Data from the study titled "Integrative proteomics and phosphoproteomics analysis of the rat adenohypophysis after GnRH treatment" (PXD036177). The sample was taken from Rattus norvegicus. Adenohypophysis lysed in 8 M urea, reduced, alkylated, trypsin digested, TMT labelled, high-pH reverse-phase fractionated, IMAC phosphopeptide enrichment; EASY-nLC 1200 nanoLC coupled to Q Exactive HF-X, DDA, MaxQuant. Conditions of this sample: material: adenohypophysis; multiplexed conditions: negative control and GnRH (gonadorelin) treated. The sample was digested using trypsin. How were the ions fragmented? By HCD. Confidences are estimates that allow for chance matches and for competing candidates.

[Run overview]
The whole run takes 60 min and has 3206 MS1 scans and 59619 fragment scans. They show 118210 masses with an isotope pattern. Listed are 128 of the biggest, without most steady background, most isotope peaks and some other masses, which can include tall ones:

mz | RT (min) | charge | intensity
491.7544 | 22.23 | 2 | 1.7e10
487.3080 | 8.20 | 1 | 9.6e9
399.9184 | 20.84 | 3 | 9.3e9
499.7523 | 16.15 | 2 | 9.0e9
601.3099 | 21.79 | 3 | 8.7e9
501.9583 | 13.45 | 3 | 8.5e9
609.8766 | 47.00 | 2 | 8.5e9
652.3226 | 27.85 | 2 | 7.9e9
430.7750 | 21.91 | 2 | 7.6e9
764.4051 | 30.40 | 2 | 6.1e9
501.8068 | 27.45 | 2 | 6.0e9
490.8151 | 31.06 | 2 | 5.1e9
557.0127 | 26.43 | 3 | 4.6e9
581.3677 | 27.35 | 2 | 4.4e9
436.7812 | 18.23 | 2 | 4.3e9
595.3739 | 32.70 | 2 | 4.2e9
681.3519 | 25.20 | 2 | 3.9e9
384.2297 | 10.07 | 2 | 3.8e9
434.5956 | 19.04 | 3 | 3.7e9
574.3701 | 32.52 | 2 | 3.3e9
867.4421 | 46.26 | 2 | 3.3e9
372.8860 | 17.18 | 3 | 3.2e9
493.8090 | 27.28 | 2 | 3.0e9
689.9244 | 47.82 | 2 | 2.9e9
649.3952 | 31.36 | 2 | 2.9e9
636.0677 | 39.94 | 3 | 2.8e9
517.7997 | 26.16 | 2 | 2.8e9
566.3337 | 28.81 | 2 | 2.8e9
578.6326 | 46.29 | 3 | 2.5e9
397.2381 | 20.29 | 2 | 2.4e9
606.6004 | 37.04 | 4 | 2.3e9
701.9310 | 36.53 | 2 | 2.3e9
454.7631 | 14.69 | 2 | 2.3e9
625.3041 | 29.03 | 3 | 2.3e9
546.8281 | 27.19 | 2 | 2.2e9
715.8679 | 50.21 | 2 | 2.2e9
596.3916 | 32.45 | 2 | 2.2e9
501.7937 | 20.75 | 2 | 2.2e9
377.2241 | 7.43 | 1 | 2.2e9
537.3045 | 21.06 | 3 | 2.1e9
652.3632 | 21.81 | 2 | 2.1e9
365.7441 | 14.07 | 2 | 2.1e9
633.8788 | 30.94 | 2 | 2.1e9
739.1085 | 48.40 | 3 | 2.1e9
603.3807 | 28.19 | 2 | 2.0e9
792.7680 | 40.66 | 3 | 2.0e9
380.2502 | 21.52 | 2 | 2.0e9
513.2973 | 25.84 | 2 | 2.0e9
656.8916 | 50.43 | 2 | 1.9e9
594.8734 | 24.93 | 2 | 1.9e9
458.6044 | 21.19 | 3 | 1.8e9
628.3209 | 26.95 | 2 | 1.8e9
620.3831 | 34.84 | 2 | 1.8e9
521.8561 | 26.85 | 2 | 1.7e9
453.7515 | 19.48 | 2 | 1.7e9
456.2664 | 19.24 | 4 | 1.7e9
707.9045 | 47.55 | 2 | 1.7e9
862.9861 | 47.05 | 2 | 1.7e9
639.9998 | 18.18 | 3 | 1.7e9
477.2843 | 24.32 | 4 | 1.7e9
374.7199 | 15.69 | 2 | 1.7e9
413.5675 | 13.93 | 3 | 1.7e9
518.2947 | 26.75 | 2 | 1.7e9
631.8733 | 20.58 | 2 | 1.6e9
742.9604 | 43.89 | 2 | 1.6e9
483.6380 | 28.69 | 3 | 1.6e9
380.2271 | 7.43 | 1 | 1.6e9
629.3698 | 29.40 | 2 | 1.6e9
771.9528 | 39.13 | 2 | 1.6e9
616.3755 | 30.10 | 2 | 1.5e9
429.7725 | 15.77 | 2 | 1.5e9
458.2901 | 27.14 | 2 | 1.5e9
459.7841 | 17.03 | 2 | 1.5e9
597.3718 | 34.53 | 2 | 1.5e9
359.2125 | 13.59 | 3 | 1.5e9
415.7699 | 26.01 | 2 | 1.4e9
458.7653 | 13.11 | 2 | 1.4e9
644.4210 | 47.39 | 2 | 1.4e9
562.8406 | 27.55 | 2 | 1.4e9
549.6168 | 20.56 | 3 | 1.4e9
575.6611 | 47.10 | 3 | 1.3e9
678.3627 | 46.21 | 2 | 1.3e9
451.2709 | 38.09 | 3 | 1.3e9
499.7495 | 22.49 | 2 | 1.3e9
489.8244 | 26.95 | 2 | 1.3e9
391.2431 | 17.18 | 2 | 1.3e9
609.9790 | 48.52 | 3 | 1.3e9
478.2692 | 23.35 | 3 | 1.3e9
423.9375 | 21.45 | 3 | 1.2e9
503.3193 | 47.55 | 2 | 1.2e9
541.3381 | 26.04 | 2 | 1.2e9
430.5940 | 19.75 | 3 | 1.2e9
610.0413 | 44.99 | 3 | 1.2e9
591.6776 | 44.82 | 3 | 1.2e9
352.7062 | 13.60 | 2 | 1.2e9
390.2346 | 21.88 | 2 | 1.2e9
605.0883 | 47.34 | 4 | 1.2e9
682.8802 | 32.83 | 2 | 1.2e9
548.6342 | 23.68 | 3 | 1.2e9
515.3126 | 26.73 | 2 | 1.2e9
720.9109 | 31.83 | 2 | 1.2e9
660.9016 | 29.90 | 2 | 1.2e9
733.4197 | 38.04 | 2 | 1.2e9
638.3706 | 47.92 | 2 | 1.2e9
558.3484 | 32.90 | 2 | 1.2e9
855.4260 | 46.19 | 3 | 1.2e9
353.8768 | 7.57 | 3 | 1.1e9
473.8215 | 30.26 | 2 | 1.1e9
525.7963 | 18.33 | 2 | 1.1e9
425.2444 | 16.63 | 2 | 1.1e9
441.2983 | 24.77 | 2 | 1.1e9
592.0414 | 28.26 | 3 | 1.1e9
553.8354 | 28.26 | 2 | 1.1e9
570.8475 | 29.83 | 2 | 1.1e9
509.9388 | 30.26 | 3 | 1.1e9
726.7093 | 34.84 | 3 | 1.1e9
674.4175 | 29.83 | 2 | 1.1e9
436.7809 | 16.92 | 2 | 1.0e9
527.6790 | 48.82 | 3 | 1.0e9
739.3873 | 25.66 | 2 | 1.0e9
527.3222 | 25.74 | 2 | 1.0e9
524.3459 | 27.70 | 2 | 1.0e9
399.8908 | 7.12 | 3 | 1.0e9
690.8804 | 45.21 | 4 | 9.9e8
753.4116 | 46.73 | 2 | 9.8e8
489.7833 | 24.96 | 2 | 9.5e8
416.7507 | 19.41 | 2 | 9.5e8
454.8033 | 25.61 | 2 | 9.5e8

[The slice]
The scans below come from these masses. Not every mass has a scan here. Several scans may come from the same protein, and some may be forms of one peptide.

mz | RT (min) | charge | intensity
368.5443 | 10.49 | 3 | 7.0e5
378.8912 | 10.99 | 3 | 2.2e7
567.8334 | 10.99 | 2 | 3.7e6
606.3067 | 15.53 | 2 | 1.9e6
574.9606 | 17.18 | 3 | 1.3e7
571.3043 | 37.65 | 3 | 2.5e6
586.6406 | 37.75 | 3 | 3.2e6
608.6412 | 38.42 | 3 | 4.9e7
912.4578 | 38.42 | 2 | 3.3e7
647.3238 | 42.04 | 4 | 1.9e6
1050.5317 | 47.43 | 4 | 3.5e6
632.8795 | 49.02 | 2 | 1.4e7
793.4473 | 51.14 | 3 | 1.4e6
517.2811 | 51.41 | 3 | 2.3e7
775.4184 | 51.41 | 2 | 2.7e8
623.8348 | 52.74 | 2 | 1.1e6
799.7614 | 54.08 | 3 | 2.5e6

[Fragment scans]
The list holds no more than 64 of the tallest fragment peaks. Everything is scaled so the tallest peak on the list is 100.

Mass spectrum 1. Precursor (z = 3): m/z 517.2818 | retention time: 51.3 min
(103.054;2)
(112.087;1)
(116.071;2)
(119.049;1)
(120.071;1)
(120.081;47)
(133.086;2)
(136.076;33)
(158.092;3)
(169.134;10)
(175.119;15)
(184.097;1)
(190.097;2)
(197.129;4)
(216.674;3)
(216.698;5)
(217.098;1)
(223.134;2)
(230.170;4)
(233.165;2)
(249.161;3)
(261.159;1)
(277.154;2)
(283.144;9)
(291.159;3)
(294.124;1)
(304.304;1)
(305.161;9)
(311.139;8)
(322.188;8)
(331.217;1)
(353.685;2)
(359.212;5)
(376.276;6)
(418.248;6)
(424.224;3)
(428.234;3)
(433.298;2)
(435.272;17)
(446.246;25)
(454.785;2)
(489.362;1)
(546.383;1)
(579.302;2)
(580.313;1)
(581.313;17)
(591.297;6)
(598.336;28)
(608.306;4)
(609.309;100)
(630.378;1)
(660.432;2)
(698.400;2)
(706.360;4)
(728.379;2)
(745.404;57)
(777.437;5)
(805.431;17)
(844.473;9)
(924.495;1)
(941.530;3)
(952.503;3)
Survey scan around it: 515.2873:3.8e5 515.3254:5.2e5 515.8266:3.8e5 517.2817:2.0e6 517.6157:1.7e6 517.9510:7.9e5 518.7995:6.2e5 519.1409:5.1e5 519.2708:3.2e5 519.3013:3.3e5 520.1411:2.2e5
Peak labels: 112.087 = Imm-R-NH3; 120.081 = Imm-F; 136.076 = Imm-Y; 158.092 = y1-NH3; 169.134 = internal-PV-CO; 175.119 = y1; 197.129 = internal-PV; 230.170 = whole tag; 233.165 = internal-LF-CO; 249.161 = internal-YL-CO; 261.159 = internal-LF; 277.154 = internal-YL; 283.144 = internal-FY-CO; 291.159 = y4-NH3++; 305.161 = y2-NH3; 311.139 = internal-FY; 322.188 = y2; 331.217 = a1; 359.212 = b1; 418.248 = a2; 424.224 = internal-FYL; 428.234 = b2-H2O; 435.272 = y3; 446.246 = b2; 581.313 = a3; 591.297 = b3-H2O; 598.336 = y4; 609.309 = b3; 706.360 = b4; 728.379 = y5-NH3; 745.404 = y5; 777.437 = a5; 805.431 = b5; 844.473 = y6; 924.495 = y7-NH3; 941.530 = y7; 952.503 = b6
Leading candidate: [+229.1629]-ESYPVFYLFR - 0.99

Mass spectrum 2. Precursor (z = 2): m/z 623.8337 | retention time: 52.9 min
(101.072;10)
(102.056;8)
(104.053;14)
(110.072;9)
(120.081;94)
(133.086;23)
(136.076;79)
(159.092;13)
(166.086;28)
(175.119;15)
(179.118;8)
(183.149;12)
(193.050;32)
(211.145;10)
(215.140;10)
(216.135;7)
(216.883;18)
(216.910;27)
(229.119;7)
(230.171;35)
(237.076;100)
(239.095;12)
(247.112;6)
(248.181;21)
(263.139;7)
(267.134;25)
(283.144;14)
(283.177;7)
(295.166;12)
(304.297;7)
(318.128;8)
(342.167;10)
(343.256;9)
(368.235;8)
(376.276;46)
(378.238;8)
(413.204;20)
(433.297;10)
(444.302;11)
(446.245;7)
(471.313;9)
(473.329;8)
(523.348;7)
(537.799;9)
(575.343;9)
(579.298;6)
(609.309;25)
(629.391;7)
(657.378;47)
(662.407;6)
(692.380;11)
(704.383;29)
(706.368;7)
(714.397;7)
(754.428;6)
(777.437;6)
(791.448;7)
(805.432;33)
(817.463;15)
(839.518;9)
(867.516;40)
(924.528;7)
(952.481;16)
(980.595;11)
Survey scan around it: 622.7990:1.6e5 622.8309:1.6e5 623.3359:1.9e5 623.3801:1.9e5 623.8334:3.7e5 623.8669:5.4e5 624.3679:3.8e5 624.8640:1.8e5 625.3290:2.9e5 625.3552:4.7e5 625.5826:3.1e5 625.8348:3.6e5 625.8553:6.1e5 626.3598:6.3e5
Compared with scan 1, the neutral mass is about 303.17 Da lighter. The peaks in common include that scan's b2, b3, b4 and b5. Shifted by that mass: that scan's y4 to 295.166 (y2 here).
Peak labels: 102.056 = Imm-E; 120.081 = Imm-F; 136.076 = Imm-Y; 230.171 = whole tag; 295.166 = y2; 446.245 = b2; 609.309 = b3; 706.368 = b4; 777.437 = a5; 805.432 = b5
Leading candidate: [+229.1629]-ESYPVFYL - 0.50

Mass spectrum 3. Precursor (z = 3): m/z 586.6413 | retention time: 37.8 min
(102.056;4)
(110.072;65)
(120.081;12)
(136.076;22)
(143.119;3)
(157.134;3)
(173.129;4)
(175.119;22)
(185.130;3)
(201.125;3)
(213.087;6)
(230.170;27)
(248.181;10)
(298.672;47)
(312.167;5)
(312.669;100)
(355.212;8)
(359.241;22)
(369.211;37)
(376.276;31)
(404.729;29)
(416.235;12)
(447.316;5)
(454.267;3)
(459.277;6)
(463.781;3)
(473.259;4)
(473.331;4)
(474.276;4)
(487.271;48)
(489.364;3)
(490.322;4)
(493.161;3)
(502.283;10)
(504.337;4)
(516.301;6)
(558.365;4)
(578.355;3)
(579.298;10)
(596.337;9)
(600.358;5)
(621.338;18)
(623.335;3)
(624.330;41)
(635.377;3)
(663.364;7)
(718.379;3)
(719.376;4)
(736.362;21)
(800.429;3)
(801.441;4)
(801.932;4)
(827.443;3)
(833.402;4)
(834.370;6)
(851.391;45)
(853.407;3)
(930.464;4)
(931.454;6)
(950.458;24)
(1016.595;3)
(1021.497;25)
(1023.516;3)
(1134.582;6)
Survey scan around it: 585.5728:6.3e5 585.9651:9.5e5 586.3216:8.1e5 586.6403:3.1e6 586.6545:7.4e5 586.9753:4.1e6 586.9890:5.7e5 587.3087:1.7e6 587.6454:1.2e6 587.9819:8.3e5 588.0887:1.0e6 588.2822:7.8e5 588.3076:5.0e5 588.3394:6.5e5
Peak labels: 102.056 = Imm-E; 110.072 = Imm-H; 120.081 = Imm-F; 157.134 = internal-LA-CO; 175.119 = y1; 185.130 = internal-LA; 230.170 = whole tag; 312.669 = b4++; 359.241 = y3; 369.211 = b5++; 404.729 = b6++; 416.235 = b2; 454.267 = b7++; 459.277 = a3; 487.271 = b3; 596.337 = a4; 621.338 = y5; 624.330 = b4; 736.362 = y6; 834.370 = y7-NH3; 851.391 = y7; 950.458 = y8; 1021.497 = y9; 1134.582 = y10
Leading candidate: [+229.1629]-GEAHLAVN[+0.9840]DFDLAR - 0.99

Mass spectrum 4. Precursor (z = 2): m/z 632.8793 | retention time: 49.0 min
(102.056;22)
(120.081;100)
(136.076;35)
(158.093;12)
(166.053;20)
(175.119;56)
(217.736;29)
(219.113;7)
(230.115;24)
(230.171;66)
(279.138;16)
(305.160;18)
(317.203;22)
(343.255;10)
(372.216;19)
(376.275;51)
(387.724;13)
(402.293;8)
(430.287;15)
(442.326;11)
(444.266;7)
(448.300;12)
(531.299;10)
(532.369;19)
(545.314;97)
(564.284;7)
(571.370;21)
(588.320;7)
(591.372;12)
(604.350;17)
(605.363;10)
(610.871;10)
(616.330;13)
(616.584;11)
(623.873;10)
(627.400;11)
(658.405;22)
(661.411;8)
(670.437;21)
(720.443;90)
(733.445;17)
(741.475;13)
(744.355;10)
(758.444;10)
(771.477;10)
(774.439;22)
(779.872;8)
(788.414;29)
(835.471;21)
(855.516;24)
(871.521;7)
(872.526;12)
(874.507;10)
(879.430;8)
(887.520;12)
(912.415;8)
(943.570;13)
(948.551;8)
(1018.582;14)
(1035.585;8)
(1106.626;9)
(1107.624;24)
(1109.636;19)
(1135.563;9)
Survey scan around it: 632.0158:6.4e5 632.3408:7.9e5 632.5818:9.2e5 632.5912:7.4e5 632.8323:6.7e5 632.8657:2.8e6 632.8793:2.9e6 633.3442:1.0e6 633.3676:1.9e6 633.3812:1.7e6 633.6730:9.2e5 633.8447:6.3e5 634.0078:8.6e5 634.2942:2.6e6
Peak labels: 120.081 = Imm-F; 158.093 = y1-NH3; 175.119 = y1; 219.113 = internal-AF; 230.171 = whole tag; 305.160 = y2-NH3; 317.203 = b1; 402.293 = a2; 430.287 = b2; 545.314 = b3; 623.873 = p-H2O++; 658.405 = b4; 720.443 = y6; 771.477 = b5; 835.471 = y7; 872.526 = b6; 943.570 = b7; 948.551 = y8
Leading candidate: [+229.1629]-SLN[+0.9840]ILTAFR - 0.99

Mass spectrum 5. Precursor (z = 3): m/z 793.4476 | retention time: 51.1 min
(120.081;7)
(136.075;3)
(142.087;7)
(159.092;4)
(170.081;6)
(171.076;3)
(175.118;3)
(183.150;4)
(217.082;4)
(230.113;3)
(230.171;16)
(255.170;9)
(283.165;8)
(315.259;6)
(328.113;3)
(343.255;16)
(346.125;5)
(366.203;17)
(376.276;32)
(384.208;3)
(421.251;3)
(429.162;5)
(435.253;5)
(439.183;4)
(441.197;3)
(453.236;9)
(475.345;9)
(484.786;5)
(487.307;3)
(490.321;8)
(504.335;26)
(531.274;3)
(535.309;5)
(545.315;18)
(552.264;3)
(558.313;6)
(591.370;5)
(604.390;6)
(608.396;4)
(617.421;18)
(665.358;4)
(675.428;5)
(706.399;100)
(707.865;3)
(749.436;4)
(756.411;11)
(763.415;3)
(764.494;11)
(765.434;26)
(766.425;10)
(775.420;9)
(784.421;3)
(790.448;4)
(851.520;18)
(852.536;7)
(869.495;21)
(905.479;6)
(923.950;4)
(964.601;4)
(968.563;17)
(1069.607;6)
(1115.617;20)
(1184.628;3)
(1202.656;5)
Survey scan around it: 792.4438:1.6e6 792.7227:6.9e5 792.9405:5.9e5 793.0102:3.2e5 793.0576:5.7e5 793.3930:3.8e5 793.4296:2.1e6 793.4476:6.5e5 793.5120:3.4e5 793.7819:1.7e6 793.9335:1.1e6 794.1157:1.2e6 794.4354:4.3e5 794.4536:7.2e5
Peak labels: 120.081 = Imm-F; 230.171 = whole tag; 328.113 = internal-TDE-H2O; 346.125 = internal-TDE; 376.276 = y1; 487.307 = y2-NH3; 504.335 = y2; 545.315 = b3; 617.421 = y3; 756.411 = b6; 764.494 = y4; 851.520 = y5; 869.495 = b7; 964.601 = y6; 968.563 = b8; 1069.607 = b9; 1184.628 = b10
Leading candidate: [+229.1629]-DSLPGGIVTDETLSFIQK[+229.1629] - 0.99

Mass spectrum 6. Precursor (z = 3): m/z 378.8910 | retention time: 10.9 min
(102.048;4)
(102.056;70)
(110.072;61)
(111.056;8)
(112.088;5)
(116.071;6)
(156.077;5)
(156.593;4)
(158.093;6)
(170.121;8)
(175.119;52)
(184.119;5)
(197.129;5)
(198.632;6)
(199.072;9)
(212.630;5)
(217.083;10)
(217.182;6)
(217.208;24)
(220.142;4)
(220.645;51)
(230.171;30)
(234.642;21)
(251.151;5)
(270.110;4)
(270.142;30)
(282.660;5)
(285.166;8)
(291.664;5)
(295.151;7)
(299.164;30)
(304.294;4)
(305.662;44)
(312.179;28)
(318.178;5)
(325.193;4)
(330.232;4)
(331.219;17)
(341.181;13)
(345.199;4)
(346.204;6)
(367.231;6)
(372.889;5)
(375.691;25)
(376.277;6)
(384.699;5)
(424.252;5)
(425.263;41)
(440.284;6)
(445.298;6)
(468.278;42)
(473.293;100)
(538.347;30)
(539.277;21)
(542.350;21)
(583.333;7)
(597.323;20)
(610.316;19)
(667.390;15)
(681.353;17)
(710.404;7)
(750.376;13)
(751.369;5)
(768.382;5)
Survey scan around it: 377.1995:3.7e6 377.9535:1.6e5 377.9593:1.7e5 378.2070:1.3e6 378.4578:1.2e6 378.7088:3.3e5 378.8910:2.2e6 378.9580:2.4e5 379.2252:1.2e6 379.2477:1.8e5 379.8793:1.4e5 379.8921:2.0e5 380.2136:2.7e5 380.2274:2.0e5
Peak labels: 102.056 = Imm-E; 110.072 = Imm-H; 112.088 = Imm-R-NH3; 156.593 = y2++; 158.093 = y1-NH3; 175.119 = y1; 230.171 = whole tag; 234.642 = b2++; 295.151 = y2-NH3; 299.164 = b3++; 312.179 = y2; 325.193 = y5-H2O++; 331.219 = b1; 372.889 = p-H2O+++; 425.263 = y3; 440.284 = a2; 468.278 = b2; 538.347 = y4; 597.323 = b3; 667.390 = y5; 710.404 = b4
Leading candidate: [+229.1629]-THELLHR - 0.99

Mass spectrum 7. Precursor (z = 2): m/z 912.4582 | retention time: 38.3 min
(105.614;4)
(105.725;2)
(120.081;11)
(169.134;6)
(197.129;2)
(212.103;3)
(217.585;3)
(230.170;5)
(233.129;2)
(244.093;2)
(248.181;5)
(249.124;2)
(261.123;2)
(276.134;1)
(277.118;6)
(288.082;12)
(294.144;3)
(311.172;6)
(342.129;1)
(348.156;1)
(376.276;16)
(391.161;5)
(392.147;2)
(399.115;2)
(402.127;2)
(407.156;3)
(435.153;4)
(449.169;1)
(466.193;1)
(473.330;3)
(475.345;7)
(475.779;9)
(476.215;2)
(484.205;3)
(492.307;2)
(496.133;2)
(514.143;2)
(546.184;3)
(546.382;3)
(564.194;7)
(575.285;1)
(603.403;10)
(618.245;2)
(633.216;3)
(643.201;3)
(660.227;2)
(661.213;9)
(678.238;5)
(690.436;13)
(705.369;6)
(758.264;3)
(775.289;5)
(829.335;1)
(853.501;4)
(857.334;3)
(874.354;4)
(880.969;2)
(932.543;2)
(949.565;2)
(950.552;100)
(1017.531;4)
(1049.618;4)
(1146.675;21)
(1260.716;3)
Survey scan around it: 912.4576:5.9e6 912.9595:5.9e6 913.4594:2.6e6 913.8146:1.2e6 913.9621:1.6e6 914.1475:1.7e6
Peak labels: 120.081 = Imm-F; 169.134 = internal-PV-CO; 197.129 = internal-PV; 212.103 = internal-NP; 230.170 = whole tag; 233.129 = internal-PY-CO; 244.093 = internal-EN; 249.124 = internal-FE-CO; 261.123 = internal-PY; 277.118 = internal-FE; 288.082 = b3; 311.172 = internal-NPV; 348.156 = internal-PYS; 376.276 = y1; 391.161 = internal-FEN; 392.147 = internal-DFE; 407.156 = a4; 435.153 = b4; 449.169 = internal-GDFE; 475.345 = y2; 475.779 = y7++; 476.215 = internal-PYSGA; 546.184 = b5-H2O; 546.382 = y3; 564.194 = b5; 575.285 = internal-PYSGAV; 603.403 = y4; 660.227 = b6-H2O; 661.213 = b6-NH3; 678.238 = b6; 690.436 = y5; 758.264 = b7-NH3; 775.289 = b7; 853.501 = y6; 857.334 = b8-NH3; 874.354 = b8; 932.543 = y7-H2O; 950.552 = y7; 1049.618 = y8; 1146.675 = y9; 1260.716 = y10
Leading candidate: DGDFENPVPYSGAVK[+229.1629] - 0.99

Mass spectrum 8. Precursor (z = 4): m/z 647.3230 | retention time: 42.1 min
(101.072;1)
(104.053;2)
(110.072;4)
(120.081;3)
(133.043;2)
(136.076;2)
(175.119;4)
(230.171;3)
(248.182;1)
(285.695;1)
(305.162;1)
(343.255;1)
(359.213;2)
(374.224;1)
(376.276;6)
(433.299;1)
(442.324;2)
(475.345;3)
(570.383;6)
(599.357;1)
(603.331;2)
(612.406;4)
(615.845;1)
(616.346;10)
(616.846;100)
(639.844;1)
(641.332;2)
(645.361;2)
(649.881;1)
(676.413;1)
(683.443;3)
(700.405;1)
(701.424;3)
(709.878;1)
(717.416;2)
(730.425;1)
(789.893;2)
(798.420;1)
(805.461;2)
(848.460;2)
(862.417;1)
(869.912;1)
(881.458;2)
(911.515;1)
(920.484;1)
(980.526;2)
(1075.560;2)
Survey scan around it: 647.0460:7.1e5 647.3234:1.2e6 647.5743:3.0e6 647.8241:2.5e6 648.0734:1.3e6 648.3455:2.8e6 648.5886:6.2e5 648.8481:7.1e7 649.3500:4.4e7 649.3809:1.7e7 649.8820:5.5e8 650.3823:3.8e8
Peak labels: 101.072 = Imm-Q; 104.053 = Imm-M; 110.072 = Imm-H; 133.043 = Imm-C(cam); 136.076 = Imm-Y; 230.171 = whole tag; 343.255 = b1; 376.276 = y1; 442.324 = b2; 475.345 = y2; 570.383 = b3; 612.406 = y3; 645.361 = y9++; 683.443 = y4; 709.878 = y10++; 717.416 = b4; 789.893 = y11++; 848.460 = b5; 869.912 = y12++
Leading candidate: [+229.1629]-LVQM[+15.9949]MC[+57.0215]C[+57.0215]EDTYNLAHVK[+229.1629] - 0.80 / [+229.1629]-LVQMM[+15.9949]C[+57.0215]C[+57.0215]EDTYNLAHVK[+229.1629] - 0.15
Localization is not certain.

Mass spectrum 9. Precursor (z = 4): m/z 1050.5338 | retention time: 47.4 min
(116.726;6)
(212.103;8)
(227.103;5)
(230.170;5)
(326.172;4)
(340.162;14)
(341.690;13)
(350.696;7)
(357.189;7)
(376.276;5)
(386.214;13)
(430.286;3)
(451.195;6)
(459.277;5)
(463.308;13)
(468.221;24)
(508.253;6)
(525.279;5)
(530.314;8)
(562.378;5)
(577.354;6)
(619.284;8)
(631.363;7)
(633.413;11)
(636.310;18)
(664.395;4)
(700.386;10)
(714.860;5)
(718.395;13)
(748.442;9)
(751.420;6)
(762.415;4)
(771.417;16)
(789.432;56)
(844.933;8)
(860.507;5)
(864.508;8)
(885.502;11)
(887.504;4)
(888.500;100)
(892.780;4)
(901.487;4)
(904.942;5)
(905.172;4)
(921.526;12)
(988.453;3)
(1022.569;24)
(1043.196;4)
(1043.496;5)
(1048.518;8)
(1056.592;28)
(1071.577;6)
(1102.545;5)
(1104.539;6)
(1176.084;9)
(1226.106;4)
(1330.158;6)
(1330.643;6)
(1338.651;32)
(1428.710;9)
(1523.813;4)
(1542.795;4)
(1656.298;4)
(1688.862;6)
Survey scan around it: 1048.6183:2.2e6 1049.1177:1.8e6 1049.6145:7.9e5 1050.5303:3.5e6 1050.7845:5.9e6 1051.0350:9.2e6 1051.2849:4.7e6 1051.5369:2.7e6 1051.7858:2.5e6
Peak labels: 212.103 = internal-PN; 227.103 = internal-PE; 230.170 = whole tag; 326.172 = internal-PEV; 340.162 = internal-PNQ; 376.276 = y1; 459.277 = b3; 463.308 = y2; 468.221 = internal-PNQQ; 508.253 = internal-PAPNQ; 530.314 = b4; 562.378 = y3; 631.363 = b5; 633.413 = y4; 636.310 = internal-PAPNQQ; 700.386 = b6-H2O; 714.860 = y10++; 718.395 = b6; 748.442 = y5; 771.417 = b7-H2O; 789.432 = b7; 844.933 = y12++; 860.507 = a8; 885.502 = y6; 888.500 = b8; 892.780 = y20+++; 1048.518 = y24+++; 1056.592 = b10; 1071.577 = y7; 1102.545 = y16++; 1104.539 = y26+++; 1176.084 = y17++; 1330.158 = y20-NH3++; 1338.651 = y20++; 1428.710 = y10; 1523.813 = b14; 1656.298 = y26++; 1688.862 = y12
Leading candidate: [+229.1629]-SAAATSAVPAPNQQPEVFC[+57.0215]NQIFINNEWHDAVSK[+229.1629] - 0.99

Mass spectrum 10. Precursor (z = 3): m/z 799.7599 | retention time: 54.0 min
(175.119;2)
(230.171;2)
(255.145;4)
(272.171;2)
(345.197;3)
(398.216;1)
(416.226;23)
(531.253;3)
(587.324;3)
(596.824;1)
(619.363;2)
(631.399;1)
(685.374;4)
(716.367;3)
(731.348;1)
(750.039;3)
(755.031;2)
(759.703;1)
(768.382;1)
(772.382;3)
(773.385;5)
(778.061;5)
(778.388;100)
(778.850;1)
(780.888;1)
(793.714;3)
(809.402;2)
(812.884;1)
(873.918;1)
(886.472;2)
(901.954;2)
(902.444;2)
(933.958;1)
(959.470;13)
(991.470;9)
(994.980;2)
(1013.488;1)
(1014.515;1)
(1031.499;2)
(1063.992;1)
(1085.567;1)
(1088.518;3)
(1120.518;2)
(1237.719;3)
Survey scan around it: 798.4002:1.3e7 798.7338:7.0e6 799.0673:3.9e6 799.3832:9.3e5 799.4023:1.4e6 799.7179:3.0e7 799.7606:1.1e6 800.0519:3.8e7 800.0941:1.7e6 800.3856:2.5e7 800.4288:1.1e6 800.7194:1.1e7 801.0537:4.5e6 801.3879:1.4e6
Peak labels: 175.119 = y1; 230.171 = whole tag; 619.363 = y11++; 685.374 = b5; 1013.488 = b8; 1237.719 = y11
Leading candidate: [+229.1629]-SAEPAPC[+57.0215]AFPPELLESLALR - 0.60

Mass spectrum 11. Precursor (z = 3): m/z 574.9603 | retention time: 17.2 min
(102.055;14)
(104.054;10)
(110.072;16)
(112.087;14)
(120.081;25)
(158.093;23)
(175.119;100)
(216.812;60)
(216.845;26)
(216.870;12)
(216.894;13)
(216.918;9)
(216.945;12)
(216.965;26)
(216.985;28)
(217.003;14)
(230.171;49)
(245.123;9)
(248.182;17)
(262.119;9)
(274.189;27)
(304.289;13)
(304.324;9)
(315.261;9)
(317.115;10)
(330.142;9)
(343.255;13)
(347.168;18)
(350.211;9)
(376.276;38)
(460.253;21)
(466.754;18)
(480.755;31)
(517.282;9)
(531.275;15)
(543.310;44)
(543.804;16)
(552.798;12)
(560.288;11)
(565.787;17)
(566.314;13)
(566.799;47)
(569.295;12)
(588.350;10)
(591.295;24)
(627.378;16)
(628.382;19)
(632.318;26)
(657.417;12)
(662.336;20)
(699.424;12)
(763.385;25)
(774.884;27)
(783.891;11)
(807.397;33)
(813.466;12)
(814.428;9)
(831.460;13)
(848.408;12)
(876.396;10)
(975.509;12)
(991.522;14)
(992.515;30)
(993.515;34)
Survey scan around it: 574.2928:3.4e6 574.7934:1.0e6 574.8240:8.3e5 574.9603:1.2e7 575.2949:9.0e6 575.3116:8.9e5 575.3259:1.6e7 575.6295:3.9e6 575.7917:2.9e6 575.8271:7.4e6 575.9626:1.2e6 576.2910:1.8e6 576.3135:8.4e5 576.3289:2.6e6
Peak labels: 102.055 = Imm-E; 104.054 = Imm-M; 112.087 = Imm-R-NH3; 158.093 = y1-NH3; 175.119 = y1; 230.171 = whole tag; 330.142 = y3-NH3; 347.168 = y3; 460.253 = y4; 480.755 = b7++; 531.275 = b8++; 566.799 = b9++; 569.295 = p-NH3+++; 591.295 = y5; 632.318 = b10++; 662.336 = y6; 763.385 = y7; 774.884 = b13++; 814.428 = b6-NH3; 831.460 = b6
Leading candidate: [+229.1629]-REGTGTETAMIGDR - 0.99

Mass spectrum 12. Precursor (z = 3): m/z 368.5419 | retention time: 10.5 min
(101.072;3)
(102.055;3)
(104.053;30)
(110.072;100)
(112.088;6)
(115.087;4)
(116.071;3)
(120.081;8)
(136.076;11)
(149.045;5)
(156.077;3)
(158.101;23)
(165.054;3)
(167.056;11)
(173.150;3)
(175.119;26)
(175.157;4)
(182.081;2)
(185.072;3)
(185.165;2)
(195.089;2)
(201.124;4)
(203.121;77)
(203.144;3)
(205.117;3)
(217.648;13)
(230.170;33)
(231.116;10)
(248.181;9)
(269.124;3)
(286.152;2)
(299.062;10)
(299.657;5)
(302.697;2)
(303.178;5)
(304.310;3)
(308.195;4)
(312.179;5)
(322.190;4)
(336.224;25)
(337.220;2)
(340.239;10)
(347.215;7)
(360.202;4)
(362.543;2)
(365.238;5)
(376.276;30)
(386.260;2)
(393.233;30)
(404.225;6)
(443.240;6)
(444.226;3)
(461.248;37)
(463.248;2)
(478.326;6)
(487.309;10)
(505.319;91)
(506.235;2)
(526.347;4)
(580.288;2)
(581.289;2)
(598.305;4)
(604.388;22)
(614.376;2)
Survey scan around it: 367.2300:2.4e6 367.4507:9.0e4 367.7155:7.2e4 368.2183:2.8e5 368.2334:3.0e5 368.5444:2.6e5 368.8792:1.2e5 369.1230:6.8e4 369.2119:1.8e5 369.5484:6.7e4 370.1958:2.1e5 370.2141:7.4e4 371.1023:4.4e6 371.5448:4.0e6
Peak labels: 101.072 = Imm-Q; 110.072 = Imm-H; 112.088 = Imm-R-NH3; 136.076 = Imm-Y; 175.119 = y1; 230.170 = whole tag; 286.152 = y2-NH3; 299.657 = y5++; 303.178 = y2; 322.190 = b3++; 362.543 = p-H2O+++; 365.238 = a1; 393.233 = b1; 404.225 = y3; 443.240 = y4-H2O; 461.248 = y4; 478.326 = a2; 598.305 = y5
Leading candidate: [+229.1629]-YLHGTQR - 0.85

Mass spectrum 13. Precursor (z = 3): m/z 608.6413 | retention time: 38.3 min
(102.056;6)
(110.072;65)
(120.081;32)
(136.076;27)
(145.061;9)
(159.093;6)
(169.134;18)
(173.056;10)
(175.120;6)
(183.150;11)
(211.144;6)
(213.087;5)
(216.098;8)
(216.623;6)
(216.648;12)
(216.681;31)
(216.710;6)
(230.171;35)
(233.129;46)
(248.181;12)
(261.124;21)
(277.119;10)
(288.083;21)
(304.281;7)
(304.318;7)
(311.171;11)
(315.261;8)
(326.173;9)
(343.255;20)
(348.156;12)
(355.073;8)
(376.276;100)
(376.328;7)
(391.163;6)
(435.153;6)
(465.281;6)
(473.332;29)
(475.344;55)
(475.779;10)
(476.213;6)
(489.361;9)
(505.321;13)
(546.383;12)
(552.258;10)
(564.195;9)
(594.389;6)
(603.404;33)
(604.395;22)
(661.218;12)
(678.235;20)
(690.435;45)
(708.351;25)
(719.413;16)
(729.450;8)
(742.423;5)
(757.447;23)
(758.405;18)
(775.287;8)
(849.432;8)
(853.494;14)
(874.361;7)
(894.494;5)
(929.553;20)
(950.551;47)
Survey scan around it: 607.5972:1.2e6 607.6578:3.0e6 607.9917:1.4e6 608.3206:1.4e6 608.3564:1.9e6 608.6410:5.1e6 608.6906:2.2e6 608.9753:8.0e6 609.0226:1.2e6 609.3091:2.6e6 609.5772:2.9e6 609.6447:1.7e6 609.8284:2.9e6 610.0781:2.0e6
The same neutral mass as scan 7, in a different charge state and at about the same time. Shared peaks include scan 7's y1, y2, y3, y4, y5, y6, y7 and y7++.
Peak labels: 102.056 = Imm-E; 120.081 = Imm-F; 136.076 = Imm-Y; 145.061 = a2; 173.056 = b2; 216.098 = internal-SGA; 230.171 = whole tag; 233.129 = internal-PY-CO; 261.124 = internal-PY; 277.119 = internal-FE; 288.083 = b3; 311.171 = internal-NPV; 348.156 = internal-PYS; 376.276 = y1; 391.163 = internal-FEN; 435.153 = b4; 475.344 = y2; 475.779 = y7++; 476.213 = internal-PYSGA; 546.383 = y3; 564.195 = b5; 603.404 = y4; 678.235 = b6; 690.435 = y5; 775.287 = b7; 853.494 = y6; 874.361 = b8; 950.551 = y7
Leading candidate: DGDFENPVPYSGAVK[+229.1629] - 0.99

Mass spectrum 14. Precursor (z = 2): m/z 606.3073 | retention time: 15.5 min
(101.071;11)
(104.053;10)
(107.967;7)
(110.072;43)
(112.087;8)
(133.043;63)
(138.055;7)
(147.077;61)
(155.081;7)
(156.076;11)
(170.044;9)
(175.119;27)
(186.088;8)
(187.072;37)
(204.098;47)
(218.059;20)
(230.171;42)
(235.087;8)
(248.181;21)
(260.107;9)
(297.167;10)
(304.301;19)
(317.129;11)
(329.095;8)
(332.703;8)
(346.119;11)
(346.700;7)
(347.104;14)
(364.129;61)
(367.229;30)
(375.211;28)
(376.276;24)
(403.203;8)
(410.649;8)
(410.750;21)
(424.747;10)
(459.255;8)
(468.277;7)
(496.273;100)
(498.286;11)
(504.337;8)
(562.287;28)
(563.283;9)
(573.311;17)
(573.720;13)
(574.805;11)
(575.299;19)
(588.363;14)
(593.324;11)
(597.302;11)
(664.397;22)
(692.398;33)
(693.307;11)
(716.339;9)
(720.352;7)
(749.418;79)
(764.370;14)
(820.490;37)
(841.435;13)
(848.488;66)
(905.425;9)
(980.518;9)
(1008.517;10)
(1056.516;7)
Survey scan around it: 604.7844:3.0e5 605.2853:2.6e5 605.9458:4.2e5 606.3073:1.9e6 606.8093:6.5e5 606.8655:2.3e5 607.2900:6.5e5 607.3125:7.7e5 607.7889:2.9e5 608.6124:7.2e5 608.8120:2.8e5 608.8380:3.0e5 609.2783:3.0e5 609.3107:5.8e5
Peak labels: 101.071 = Imm-Q; 110.072 = Imm-H; 133.043 = Imm-C(cam); 147.077 = y1; 186.088 = y2-H2O; 187.072 = y2-NH3; 204.098 = y2; 218.059 = internal-C[+57.0215]G; 230.171 = whole tag; 260.107 = internal-VC[+57.0215]; 317.129 = internal-GVC[+57.0215]; 346.119 = y3-H2O; 346.700 = b4++; 347.104 = y3-NH3; 364.129 = y3; 367.229 = b1; 375.211 = b5++; 424.747 = b6++; 468.277 = a2; 496.273 = b2; 593.324 = b3; 597.302 = p-H2O++; 664.397 = a4; 692.398 = b4; 716.339 = y7; 749.418 = b5; 820.490 = a6; 848.488 = b6; 980.518 = a7; 1008.517 = b7
Leading candidate: [+229.1629]-HEPVGVC[+57.0215]GQ - 0.99

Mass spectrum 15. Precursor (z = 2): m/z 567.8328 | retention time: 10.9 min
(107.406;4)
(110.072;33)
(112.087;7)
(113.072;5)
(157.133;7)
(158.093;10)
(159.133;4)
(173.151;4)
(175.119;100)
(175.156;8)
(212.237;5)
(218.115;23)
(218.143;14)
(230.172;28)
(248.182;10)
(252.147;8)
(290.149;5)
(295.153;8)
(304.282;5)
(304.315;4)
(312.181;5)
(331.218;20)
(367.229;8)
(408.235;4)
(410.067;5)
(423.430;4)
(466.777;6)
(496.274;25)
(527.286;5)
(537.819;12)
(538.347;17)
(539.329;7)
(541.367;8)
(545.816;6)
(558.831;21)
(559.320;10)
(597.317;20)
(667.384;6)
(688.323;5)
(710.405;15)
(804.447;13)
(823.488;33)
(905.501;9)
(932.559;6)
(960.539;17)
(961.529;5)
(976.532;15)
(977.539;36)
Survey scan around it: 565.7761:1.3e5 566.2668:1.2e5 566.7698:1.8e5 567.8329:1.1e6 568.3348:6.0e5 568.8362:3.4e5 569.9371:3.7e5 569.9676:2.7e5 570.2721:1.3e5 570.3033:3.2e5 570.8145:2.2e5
The same neutral mass as scan 6, at another charge and at about the same time. The peaks in common include that scan's b1, b3, b4, y1, y2, y4 and y5.
Peak labels: 110.072 = Imm-H; 112.087 = Imm-R-NH3; 158.093 = y1-NH3; 175.119 = y1; 230.172 = whole tag; 295.153 = y2-NH3; 312.181 = y2; 331.218 = b1; 408.235 = y3-NH3; 538.347 = y4; 558.831 = p-H2O++; 559.320 = p-NH3++; 597.317 = b3; 667.384 = y5; 710.405 = b4; 804.447 = y6; 823.488 = b5; 960.539 = b6
Leading candidate: [+229.1629]-THELLHR - 0.99

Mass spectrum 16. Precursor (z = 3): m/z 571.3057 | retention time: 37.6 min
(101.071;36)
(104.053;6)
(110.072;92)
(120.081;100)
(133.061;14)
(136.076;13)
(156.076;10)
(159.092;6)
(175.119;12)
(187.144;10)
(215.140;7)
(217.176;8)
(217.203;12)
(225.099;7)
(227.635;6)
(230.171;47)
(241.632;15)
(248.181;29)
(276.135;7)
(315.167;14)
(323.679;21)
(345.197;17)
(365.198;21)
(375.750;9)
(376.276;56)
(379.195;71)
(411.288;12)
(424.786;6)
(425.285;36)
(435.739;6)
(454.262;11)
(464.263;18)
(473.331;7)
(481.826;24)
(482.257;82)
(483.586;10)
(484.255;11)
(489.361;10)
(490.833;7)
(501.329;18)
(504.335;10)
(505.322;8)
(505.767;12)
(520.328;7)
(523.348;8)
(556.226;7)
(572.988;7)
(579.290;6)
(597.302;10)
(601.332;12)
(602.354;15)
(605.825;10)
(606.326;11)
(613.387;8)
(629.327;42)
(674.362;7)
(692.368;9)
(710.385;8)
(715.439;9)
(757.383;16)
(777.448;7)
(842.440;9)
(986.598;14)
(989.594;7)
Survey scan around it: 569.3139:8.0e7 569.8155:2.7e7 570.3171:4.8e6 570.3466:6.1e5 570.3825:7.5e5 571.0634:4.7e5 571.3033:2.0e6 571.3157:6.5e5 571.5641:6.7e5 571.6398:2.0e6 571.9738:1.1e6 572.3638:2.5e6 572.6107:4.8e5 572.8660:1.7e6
Peak labels: 101.071 = Imm-Q; 110.072 = Imm-H; 120.081 = Imm-F; 133.061 = y1; 187.144 = internal-TL-CO; 215.140 = internal-TL; 225.099 = internal-SH; 230.171 = whole tag; 241.632 = b2++; 276.135 = internal-FQ; 315.167 = b3++; 345.197 = b1; 379.195 = b4++; 435.739 = b5++; 454.262 = a2; 482.257 = b2; 484.255 = y4; 505.767 = b7-H2O++; 601.332 = a3; 605.825 = b9-H2O++; 606.326 = b9-H2O++ 13C; 629.327 = b3; 674.362 = b10-H2O++; 757.383 = b4; 842.440 = y8
Leading candidate: [+229.1629]-DHFQLGTLSHTLN - 0.98

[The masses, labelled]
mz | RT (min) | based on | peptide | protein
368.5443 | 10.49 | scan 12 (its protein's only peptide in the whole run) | [+229.1629]-YLHGTQR | Klhl11 (rests on one peptide)
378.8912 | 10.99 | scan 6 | [+229.1629]-THELLHR | Ap3b1
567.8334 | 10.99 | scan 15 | [+229.1629]-THELLHR | Ap3b1
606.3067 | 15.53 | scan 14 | [+229.1629]-HEPVGVC[+57.0215]GQ | Aldh2 (or a close relative)
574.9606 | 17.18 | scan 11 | [+229.1629]-REGTGTETAMIGDR | Fkbp4
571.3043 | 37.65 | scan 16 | [+229.1629]-DHFQLGTLSHTLN | Ap3b1
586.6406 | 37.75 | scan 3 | [+229.1629]-GEAHLAVN[+0.9840]DFDLAR | Fkbp4
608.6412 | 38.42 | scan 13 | DGDFENPVPYSGAVK[+229.1629] | Erp29
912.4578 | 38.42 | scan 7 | DGDFENPVPYSGAVK[+229.1629] | Erp29
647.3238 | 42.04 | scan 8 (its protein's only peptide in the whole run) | [+229.1629]-LVQM[+15.9949]MC[+57.0215]C[+57.0215]EDTYNLAHVK[+229.1629] (site uncertain) | Serpinb9 (rests on one peptide)
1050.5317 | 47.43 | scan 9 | [+229.1629]-SAAATSAVPAPNQQPEVFC[+57.0215]NQIFINNEWHDAVSK[+229.1629] | Aldh2
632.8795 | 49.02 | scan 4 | [+229.1629]-SLN[+0.9840]ILTAFR | Erp29
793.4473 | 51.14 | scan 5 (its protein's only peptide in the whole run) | [+229.1629]-DSLPGGIVTDETLSFIQK[+229.1629] | Il1rap (rests on one peptide)
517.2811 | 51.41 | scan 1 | [+229.1629]-ESYPVFYLFR | Erp29
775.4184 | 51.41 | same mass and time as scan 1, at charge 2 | [+229.1629]-ESYPVFYLFR | Erp29
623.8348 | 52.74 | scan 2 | [+229.1629]-ESYPVFYL (uncertain) | Erp29, if the peptide is right
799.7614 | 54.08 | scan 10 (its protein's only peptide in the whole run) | [+229.1629]-SAEPAPC[+57.0215]AFPPELLESLALR (uncertain) | Kti12, if the peptide is right (rests on one peptide)

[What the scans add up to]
- Scans 1, 4, 7 and 13: 3 peptides of Endoplasmic reticulum resident protein 29 (Erp29, P52555). These scans cover residues 113-137 and 243-251 of its 260 residues. Scan 2 may belong here too.
- Scans 3 and 11: 2 peptides of Peptidyl-prolyl cis-trans isomerase FKBP4 (Fkbp4, Q9QVC8). These scans cover residues 39-52 and 360-373 of its 458 residues.
- Scans 6, 15 and 16: 2 peptides of AP-3 complex subunit beta (Ap3b1, A0ABK0LIE5). These scans cover residues 613-625 and 872-878 of its 1099 residues.
- Scans 9 and 14: 2 peptides of Aldehyde dehydrogenase, mitochondrial (Aldh2, P11884). These scans cover residues 20-53 and 175-183 of its 519 residues. 1 of the peptides could also come from a close relative.